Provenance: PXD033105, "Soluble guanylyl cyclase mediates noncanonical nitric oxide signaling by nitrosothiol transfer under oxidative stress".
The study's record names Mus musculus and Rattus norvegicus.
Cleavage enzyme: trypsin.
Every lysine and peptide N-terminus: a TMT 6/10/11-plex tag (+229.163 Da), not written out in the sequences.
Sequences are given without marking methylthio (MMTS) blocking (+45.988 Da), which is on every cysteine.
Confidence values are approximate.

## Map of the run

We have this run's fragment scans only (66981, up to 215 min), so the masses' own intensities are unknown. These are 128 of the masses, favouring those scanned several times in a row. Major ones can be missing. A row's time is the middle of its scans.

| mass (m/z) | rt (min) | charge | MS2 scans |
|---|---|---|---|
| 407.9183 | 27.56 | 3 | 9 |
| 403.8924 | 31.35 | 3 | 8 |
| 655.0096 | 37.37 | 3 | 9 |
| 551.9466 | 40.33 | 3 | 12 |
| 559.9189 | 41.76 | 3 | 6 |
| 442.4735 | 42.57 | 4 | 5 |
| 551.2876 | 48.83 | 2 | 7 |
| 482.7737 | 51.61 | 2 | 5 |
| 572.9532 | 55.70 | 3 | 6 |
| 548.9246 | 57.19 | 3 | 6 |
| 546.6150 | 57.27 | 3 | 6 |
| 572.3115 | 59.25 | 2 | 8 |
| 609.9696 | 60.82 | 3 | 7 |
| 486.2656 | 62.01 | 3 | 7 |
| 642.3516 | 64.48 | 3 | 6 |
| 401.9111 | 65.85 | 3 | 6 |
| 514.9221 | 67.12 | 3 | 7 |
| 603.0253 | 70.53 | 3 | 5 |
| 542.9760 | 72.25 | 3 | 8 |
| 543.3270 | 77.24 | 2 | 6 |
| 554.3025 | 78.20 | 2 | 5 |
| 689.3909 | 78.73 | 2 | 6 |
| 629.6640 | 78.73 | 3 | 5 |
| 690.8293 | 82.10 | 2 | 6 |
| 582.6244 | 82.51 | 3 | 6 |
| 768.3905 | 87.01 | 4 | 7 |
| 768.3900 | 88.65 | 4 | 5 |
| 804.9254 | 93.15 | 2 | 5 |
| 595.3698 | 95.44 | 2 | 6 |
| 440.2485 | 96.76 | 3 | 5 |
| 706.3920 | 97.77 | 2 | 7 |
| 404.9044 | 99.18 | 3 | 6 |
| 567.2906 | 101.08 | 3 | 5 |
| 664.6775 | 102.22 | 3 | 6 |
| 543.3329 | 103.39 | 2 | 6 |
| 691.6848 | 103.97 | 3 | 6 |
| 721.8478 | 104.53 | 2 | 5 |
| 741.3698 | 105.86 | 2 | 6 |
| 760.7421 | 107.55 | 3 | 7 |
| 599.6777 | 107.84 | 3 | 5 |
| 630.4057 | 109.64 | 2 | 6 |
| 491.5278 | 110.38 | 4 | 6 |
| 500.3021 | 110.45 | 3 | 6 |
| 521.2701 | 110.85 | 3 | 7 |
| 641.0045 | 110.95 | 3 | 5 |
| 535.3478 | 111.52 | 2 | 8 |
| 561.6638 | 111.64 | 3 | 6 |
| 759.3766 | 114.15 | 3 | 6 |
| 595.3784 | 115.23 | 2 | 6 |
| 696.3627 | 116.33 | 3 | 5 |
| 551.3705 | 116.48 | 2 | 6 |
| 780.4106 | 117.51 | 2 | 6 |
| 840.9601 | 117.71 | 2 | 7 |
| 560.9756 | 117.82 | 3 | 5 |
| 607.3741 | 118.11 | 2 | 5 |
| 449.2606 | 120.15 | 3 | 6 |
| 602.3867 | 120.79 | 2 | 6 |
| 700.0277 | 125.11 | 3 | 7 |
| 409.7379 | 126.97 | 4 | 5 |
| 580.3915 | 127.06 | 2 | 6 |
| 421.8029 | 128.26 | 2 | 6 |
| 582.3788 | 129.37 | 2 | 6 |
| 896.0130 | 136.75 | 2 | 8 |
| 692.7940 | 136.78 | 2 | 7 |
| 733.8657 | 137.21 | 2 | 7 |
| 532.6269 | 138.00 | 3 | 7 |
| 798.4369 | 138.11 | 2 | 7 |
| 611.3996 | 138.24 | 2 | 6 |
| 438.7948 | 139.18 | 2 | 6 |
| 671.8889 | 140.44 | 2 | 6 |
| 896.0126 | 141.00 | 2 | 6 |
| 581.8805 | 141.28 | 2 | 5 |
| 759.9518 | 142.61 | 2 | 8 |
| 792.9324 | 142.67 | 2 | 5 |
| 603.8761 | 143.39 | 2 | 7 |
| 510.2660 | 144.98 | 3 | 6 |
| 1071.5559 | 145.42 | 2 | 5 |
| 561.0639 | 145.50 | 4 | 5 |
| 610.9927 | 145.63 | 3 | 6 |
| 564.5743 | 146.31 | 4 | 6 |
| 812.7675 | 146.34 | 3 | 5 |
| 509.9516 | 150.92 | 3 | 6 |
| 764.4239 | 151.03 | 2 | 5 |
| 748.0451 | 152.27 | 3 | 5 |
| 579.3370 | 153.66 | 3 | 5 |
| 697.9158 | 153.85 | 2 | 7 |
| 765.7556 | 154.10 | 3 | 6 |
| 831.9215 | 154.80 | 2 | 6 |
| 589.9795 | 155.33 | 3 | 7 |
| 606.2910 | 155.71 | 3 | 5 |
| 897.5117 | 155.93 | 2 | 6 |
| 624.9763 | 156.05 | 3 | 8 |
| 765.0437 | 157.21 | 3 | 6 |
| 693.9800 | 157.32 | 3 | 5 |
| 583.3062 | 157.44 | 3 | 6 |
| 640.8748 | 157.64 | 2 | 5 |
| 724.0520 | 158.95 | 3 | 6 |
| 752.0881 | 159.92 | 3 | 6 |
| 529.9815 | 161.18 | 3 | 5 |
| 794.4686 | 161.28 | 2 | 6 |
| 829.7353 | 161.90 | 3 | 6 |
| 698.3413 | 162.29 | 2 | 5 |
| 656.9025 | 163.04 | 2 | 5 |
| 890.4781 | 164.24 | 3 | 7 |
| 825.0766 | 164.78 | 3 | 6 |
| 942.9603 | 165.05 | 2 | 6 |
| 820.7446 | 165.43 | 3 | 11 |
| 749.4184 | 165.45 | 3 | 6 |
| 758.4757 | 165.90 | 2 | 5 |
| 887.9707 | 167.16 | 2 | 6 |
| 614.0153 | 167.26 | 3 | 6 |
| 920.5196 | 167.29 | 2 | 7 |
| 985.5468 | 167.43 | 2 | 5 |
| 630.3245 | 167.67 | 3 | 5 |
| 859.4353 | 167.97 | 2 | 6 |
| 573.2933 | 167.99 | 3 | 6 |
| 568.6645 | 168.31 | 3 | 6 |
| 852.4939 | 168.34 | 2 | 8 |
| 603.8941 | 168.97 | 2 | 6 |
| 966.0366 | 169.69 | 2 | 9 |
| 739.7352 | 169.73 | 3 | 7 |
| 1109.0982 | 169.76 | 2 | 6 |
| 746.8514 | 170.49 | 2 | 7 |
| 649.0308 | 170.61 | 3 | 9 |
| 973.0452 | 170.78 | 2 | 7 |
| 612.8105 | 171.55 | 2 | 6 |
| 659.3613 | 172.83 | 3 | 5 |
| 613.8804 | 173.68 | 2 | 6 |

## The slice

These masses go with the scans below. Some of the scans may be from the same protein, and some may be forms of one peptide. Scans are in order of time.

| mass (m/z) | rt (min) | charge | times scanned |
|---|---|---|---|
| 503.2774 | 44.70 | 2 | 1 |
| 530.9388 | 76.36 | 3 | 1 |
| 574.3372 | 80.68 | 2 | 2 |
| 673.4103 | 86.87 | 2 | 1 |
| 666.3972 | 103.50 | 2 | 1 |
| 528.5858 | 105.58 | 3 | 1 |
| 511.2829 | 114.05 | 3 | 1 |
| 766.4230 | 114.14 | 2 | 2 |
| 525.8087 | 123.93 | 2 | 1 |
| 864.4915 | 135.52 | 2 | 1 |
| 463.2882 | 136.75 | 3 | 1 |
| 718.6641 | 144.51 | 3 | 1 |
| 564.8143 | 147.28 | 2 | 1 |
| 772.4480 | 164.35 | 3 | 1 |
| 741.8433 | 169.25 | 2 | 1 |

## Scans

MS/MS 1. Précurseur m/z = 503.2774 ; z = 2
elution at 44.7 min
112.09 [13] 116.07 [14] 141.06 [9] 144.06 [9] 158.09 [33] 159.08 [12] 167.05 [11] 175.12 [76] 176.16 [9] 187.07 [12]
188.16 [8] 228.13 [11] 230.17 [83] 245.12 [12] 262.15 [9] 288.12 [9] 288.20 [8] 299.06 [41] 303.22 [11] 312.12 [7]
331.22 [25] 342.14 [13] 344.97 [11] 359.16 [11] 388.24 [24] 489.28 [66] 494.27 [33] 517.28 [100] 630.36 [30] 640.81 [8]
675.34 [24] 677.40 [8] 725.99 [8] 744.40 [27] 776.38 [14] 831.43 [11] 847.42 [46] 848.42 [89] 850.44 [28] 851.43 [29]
Match: TGELNSR
Assignment confidence: 99%
Interpreted peaks: b3+ (517.28), tag ion (230.17), y1+ (175.12), y1-NH3+ (158.09), p-H2O++ (494.27), b4+ (630.36), b5+ (744.40), b1+ (331.22), b2+ (388.24), y6+ (675.34), immonium R-NH3 (112.09), internal GE-CO (159.08), internal GE (187.07), y2-NH3+ (245.12), a1+ (303.22), internal LN (228.13), y3-NH3+ (359.16), b6+ (831.43), y2+ (262.15)

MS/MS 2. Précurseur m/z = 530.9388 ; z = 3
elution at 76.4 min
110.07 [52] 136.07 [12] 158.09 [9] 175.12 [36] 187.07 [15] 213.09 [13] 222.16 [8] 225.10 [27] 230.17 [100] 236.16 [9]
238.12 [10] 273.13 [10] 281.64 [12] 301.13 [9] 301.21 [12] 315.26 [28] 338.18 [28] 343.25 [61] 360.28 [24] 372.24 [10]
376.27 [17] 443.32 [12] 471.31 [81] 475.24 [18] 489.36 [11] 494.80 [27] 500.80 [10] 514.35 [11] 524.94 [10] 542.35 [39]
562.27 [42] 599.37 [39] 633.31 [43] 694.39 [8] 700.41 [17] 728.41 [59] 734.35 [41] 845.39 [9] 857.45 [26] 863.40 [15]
Match: LQAGEETASHYR
Assignment confidence: 99%
Interpreted peaks: tag ion (230.17), b2+ (471.31), b1+ (343.25), b5+ (728.41), immonium H (110.07), y5+ (633.31), y4+ (562.27), y6+ (734.35), b3+ (542.35), b4+ (599.37), y1+ (175.12), y2+ (338.18), a1+ (315.26), internal SH (225.10), b6+ (857.45), y3+ (475.24), a5+ (700.41), y7+ (863.40), internal GE (187.07), a2+ (443.32), immonium Y (136.07), y4++ (281.64), a3+ (514.35), internal HY-CO (273.13), p-H2O+++ (524.94), y3++ (238.12), y1-NH3+ (158.09), y7-H2O+ (845.39), internal HY (301.13)

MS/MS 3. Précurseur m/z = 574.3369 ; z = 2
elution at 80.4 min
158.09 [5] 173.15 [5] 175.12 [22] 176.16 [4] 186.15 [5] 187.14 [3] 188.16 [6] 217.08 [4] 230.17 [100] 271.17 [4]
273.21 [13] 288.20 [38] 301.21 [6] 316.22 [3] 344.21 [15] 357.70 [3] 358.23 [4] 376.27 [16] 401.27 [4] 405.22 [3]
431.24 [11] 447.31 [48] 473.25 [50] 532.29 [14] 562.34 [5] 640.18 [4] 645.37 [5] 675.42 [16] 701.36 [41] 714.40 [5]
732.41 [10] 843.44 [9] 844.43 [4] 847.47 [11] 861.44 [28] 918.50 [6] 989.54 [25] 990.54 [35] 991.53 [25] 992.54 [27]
Match: AGDIDAK
Assignment confidence: 99%
Interpreted peaks: tag ion (230.17), b3+ (473.25), y2+ (447.31), b5+ (701.36), y4+ (675.42), y1+ (376.27), a1+ (273.21), y6+ (847.47), b1+ (301.21), y3+ (562.34), b2+ (358.23)

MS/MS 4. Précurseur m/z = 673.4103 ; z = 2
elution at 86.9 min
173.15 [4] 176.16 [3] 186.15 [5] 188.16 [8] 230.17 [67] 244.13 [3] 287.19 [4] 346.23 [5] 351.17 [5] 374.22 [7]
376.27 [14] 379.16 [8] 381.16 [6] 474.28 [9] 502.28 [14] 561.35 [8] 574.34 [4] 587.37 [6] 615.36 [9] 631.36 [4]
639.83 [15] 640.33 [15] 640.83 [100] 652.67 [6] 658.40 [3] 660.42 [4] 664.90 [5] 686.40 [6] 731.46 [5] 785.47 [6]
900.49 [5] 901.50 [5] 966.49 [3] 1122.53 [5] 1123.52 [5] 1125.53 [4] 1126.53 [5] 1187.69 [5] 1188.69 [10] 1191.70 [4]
Match: GSQLAVGQK
Assignment confidence: 99%
Interpreted peaks: tag ion (230.17), b3+ (502.28), y1+ (376.27), b4+ (615.36), a3+ (474.28), y3+ (561.35), b2+ (374.22), a4+ (587.37), b5+ (686.40), b6+ (785.47), p-NH3++ (664.90), y5+ (731.46), a2+ (346.23), b1+ (287.19), y4+ (660.42), a5+ (658.40)

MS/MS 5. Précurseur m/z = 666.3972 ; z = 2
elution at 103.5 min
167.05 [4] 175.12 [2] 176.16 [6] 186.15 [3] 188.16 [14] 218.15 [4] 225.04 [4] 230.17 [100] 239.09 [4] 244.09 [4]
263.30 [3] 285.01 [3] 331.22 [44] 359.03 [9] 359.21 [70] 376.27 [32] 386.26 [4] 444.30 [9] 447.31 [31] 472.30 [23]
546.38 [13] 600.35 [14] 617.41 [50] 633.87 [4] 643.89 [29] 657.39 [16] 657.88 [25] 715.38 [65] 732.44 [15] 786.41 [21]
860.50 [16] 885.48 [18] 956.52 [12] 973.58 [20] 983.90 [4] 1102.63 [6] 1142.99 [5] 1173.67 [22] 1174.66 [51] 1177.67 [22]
Match: EIQDAVAK
Assignment confidence: 99%
Interpreted peaks: tag ion (230.17), b1+ (359.21), b4+ (715.38), y4+ (617.41), a1+ (331.22), y1+ (376.27), y2+ (447.31), p-NH3++ (657.88), b2+ (472.30), b5+ (786.41), y7+ (973.58), b6+ (885.48), p-H2O++ (657.39), y6+ (860.50), y5+ (732.44), b3+ (600.35), y3+ (546.38), b7+ (956.52), a2+ (444.30), internal QD (244.09)

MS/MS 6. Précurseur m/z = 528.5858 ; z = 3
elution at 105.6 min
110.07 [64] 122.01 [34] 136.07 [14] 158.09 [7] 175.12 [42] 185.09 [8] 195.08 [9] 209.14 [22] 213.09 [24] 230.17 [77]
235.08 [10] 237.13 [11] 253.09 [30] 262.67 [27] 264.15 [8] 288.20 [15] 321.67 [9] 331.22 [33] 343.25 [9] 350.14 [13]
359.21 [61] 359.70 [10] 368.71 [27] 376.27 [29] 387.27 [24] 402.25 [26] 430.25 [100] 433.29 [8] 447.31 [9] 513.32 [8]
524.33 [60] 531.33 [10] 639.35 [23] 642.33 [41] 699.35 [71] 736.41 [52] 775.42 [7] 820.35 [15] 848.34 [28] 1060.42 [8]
Match: EAPDGCPDHVLR
Assignment confidence: 99%
Interpreted peaks: b2+ (430.25), tag ion (230.17), b5+ (699.35), immonium H (110.07), b1+ (359.21), y4+ (524.33), y6+ (736.41), y1+ (175.12), b4+ (642.33), a1+ (331.22), internal DH (253.09), b6+ (848.34), y4++ (262.67), y6++ (368.71), a2+ (402.25), internal PD (213.09), y3+ (387.27), y5+ (639.35), internal HV-CO (209.14), y2+ (288.20), a6+ (820.35), internal PDH (350.14), internal HV (237.13), y6-H2O++ (359.70), internal PD-CO (185.09), b8+ (1060.42), y1-NH3+ (158.09)

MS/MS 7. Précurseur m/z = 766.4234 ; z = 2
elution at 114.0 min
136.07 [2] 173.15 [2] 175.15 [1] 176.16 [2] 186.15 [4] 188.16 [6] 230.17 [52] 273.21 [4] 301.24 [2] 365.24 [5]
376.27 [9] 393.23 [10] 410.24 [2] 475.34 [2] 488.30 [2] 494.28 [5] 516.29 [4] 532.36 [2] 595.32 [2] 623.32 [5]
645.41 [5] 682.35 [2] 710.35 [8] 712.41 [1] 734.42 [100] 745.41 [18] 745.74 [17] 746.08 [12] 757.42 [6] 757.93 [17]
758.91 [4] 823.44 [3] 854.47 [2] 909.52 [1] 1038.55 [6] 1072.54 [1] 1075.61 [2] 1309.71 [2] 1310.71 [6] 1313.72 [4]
Match: YTESISM(+15.99)VK
Assignment confidence: 99%
Interpreted peaks: p-CH4SO++ (734.42), tag ion (230.17), b1+ (393.23), y1+ (376.27), b4+ (710.35), p-H2O++ (757.42), a1+ (365.24), b3+ (623.32), b2+ (494.28), y4-CH4SO+ (645.41), b5+ (823.44), immonium Y (136.07), a3+ (595.32), a4+ (682.35), y2+ (475.34), y8-CH4SO+ (1075.61), y6+ (909.52)

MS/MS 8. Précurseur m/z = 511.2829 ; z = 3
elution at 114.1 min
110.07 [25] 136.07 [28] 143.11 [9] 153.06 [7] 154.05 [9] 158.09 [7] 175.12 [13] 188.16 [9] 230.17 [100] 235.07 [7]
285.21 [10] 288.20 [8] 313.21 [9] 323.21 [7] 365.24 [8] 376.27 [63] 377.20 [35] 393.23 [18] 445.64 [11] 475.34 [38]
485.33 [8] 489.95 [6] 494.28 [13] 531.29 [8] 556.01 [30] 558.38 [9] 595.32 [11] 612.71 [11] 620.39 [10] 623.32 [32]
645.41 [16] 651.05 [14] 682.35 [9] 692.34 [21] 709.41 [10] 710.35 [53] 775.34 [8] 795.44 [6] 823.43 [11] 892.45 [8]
The same neutral mass as scan 7, in a different charge state and at about the same time. The peaks in common include that scan's b1+, b2+, b3+, b4+, b5+, y1+ and y2+.
Match: YTESISM(+15.99)VK
Assignment confidence: 99%
Interpreted peaks: tag ion (230.17), y1+ (376.27), b4+ (710.35), y2+ (475.34), b3+ (623.32), immonium Y (136.07), b4-H2O+ (692.34), b1+ (393.23), y4-CH4SO+ (645.41), b2+ (494.28), a3+ (595.32), b5+ (823.43), y4+ (709.41), a4+ (682.35), y3-CH4SO+ (558.38), b6-H2O+ (892.45), a1+ (365.24), internal SM(+15.99) (235.07), p-CH4SO+++ (489.95), a5+ (795.44)

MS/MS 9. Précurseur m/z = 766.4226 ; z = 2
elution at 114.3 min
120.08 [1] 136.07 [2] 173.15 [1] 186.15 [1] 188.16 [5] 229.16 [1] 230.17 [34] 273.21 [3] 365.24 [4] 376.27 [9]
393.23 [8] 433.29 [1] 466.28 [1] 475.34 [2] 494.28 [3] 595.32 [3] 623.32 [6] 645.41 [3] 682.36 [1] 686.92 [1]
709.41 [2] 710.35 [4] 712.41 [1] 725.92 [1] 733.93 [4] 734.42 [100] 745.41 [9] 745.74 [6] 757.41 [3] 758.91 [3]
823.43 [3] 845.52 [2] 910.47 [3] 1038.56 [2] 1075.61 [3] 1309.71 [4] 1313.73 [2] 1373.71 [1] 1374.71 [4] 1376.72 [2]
Same precursor as scan 7 and at about the same time. Recurring here: scan 7's b1+, b2+, b3+, b4+, b5+, y1+ and y2+.
Match: YTESISM(+15.99)VK
Assignment confidence: 99%
Interpreted peaks: p-CH4SO++ (734.42), tag ion (230.17), y1+ (376.27), b1+ (393.23), b3+ (623.32), a1+ (365.24), b4+ (710.35), b2+ (494.28), a3+ (595.32), b5+ (823.43), b6+ (910.47), y8-CH4SO+ (1075.61), p-H2O++ (757.41), y4-CH4SO+ (645.41), y7+ (1038.56), y2+ (475.34), y4+ (709.41), y6-CH4SO+ (845.52), immonium Y (136.07), a4+ (682.36), a2+ (466.28)

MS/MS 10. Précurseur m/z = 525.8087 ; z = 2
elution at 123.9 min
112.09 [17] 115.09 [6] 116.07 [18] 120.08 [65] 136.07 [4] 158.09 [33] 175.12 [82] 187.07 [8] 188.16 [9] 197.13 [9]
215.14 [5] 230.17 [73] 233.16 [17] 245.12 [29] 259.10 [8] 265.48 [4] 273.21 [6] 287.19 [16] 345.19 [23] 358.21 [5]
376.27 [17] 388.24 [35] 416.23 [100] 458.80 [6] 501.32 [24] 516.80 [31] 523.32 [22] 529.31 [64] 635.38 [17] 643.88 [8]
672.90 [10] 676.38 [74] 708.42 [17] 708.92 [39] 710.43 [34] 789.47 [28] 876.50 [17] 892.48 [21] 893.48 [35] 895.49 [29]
Match: GELFLSR
Assignment confidence: 95%
Interpreted peaks: b2+ (416.23), y1+ (175.12), b4+ (676.38), tag ion (230.17), immonium F (120.08), b3+ (529.31), a2+ (388.24), y1-NH3+ (158.09), p-H2O++ (516.80), y2-NH3+ (245.12), b5+ (789.47), a3+ (501.32), y5+ (635.38), immonium R-NH3 (112.09), b6+ (876.50), b1+ (287.19), y3-NH3+ (358.21)

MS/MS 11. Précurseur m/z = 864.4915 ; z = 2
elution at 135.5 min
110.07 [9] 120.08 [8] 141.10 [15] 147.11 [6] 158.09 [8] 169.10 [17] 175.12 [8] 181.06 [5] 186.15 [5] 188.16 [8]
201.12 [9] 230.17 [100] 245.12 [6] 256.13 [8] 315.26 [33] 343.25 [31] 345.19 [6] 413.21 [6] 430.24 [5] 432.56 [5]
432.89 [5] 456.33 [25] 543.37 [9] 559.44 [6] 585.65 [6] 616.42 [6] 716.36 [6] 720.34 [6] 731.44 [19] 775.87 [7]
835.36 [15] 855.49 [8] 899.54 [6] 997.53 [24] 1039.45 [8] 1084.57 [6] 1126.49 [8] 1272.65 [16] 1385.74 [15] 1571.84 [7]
Match: LLSTSPALQGTPASR
Assignment confidence: 99%
Interpreted peaks: tag ion (230.17), a1+ (315.26), b1+ (343.25), b2+ (456.33), y10+ (997.53), b5+ (731.44), internal PA (169.10), y13+ (1272.65), y14+ (1385.74), internal PA-CO (141.10), internal LS (201.12), b3+ (543.37), y1+ (175.12), y1-NH3+ (158.09), p-H2O++ (855.49), internal SPA (256.13), b7+ (899.54), y7+ (716.36), y2-NH3+ (245.12), y11+ (1084.57), y4-NH3+ (413.21), y4+ (430.24)

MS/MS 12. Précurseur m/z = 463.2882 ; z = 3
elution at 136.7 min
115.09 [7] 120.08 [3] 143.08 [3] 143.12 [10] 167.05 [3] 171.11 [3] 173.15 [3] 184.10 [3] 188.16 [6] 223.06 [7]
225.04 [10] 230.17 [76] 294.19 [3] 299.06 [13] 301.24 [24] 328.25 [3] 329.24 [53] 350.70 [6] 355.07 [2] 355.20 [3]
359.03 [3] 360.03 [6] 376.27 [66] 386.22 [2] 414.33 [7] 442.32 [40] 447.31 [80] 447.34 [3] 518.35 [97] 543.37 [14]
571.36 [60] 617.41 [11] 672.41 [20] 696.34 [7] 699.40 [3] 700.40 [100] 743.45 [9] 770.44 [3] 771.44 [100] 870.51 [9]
Match: VLEEAVAAK
Assignment confidence: 99%
Interpreted peaks: b5+ (771.44), b4+ (700.40), y3+ (518.35), y2+ (447.31), tag ion (230.17), y1+ (376.27), b3+ (571.36), b1+ (329.24), b2+ (442.32), a1+ (301.24), a4+ (672.41), a3+ (543.37), y4+ (617.41), internal AV-CO (143.12), b6+ (870.51), a5+ (743.45), internal AA-CO (115.09), a2+ (414.33), internal AV (171.11), internal AA (143.08)

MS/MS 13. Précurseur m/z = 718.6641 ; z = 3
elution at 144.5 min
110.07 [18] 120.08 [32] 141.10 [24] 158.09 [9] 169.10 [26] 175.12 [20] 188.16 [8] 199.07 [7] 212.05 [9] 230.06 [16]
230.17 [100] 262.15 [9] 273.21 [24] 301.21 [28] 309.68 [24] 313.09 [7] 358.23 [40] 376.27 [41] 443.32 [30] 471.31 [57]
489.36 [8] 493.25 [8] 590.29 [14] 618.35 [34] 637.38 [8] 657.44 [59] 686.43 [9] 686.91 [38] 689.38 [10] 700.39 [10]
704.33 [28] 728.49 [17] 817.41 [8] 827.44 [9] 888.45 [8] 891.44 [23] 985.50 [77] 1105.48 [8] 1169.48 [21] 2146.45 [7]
Match: AGIM(+15.99)ASDCEPALNQAESR
Assignment confidence: 99%
Interpreted peaks: tag ion (230.17), y9+ (985.50), b3+ (471.31), b2+ (358.23), b4+ (618.35), a3+ (443.32), b1+ (301.21), y6+ (704.33), internal PA (169.10), internal PA-CO (141.10), a1+ (273.21), b7+ (891.44), b9+ (1169.48), y1+ (175.12), y5+ (590.29), b5+ (689.38), y2+ (262.15), b7-CH4SO+ (827.44), y1-NH3+ (158.09), y9++ (493.25), b9-CH4SO+ (1105.48), y8+ (888.45), y7+ (817.41)

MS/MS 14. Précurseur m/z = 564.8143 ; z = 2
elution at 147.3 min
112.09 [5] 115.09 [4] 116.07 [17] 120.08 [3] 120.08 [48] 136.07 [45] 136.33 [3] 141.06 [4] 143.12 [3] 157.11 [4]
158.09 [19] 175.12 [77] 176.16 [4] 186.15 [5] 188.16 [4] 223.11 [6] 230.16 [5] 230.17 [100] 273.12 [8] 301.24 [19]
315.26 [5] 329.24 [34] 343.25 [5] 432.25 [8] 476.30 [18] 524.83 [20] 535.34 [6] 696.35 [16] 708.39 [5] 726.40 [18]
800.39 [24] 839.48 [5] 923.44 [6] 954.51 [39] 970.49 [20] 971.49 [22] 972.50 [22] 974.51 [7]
Match: VFSYLDR
Assignment confidence: 95%
Interpreted peaks: tag ion (230.17), y1+ (175.12), immonium F (120.08), immonium Y (136.07), b6+ (954.51), b1+ (329.24), y6+ (800.39), a1+ (301.24), y1-NH3+ (158.09), b2+ (476.30), b4+ (726.40), y2-NH3+ (273.12), a3+ (535.34), b5+ (839.48), b4-H2O+ (708.39), immonium R-NH3 (112.09), y1-H2O+ (157.11)

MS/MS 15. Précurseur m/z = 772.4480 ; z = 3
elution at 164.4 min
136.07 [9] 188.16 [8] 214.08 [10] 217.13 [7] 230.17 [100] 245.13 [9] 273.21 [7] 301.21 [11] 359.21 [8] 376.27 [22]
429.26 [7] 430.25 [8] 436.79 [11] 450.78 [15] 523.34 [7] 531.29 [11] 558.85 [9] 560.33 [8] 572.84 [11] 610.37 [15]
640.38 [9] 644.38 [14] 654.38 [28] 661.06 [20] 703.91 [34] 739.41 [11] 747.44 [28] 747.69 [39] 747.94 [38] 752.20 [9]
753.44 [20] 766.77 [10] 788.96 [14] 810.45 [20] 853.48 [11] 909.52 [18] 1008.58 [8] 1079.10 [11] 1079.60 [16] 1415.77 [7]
Match: AQNKPFYVVAESFK
Assignment confidence: 99%
Interpreted peaks: tag ion (230.17), b8++ (703.91), b7++ (654.38), y1+ (376.27), y5+ (810.45), b9++ (753.44), y6+ (909.52), b4++ (450.78), y3+ (610.37), b10++ (788.96), b1+ (301.21), y4+ (739.41), b11++ (853.48), b6++ (572.84), p-NH3+++ (766.77), immonium Y (136.07), internal PF (245.13), y7+ (1008.58), a1+ (273.21), y2+ (523.34), y10+ (1415.77), internal PF-CO (217.13), b2+ (429.26)

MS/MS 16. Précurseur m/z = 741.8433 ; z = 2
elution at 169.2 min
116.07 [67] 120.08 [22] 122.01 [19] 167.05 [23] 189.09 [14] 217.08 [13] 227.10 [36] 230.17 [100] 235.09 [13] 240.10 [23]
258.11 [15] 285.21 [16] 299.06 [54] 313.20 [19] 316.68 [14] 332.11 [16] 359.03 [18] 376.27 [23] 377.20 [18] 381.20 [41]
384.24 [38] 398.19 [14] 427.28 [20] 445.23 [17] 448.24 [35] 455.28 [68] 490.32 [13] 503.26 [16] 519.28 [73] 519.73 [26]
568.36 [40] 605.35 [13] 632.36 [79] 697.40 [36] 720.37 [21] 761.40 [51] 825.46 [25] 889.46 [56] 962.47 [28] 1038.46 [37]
Match: M(+15.99)AALEQCLSEP
Assignment confidence: 99%
Interpreted peaks: tag ion (230.17), b4+ (632.36), b3+ (519.28), b3-CH4SO+ (455.28), y1+ (116.07), b6+ (889.46), b5+ (761.40), b4-CH4SO+ (568.36), b2-CH4SO+ (384.24), b7+ (1038.46), y2-H2O+ (227.10), b5-CH4SO+ (697.40), b2+ (448.24), b6-CH4SO+ (825.46), b1+ (377.20)

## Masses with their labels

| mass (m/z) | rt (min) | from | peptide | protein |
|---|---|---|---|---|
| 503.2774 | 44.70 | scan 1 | TGELNSR | Tap2 |
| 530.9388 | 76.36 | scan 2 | LQAGEETASHYR | Ncdn |
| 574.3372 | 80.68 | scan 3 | AGDIDAK | Ncdn |
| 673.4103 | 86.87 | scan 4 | GSQLAVGQK | Tap2 |
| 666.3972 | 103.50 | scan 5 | EIQDAVAK | Tap2 |
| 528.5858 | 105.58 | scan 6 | EAPDGCPDHVLR | Ncdn |
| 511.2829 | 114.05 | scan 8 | YTESISM(+15.99)VK | Neu1 |
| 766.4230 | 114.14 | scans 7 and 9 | YTESISM(+15.99)VK | Neu1 |
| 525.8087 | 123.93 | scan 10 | GELFLSR | Eif2b1 |
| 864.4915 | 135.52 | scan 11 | LLSTSPALQGTPASR | Ncdn |
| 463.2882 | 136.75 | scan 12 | VLEEAVAAK | Eif2b1 |
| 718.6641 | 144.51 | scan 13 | AGIM(+15.99)ASDCEPALNQAESR | Ncdn |
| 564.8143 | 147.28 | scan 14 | VFSYLDR | Tap2 |
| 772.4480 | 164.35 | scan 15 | AQNKPFYVVAESFK | Eif2b1 |
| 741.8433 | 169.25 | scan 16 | M(+15.99)AALEQCLSEP | Ncdn |

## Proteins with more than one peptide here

- Scans 1, 4, 5 and 14: 4 peptides of Antigen peptide transporter 2 (Tap2, P36372, Rattus norvegicus). These scans cover residues 246-252, 320-327, 443-449 and 604-612 of its 703 residues.
- Scans 2, 3, 6, 11, 13 and 16: 6 peptides of Neurochondrin (Ncdn, O35095, Rattus norvegicus). These scans cover residues 15-32, 65-71, 93-104, 579-593 and 707-729 of its 729 residues.
- Scans 10, 12 and 15: 3 peptides of Translation initiation factor eIF2B subunit alpha (Eif2b1, Q64270, Rattus norvegicus). These scans cover residues 97-103, 137-145 and 221-234 of its 305 residues.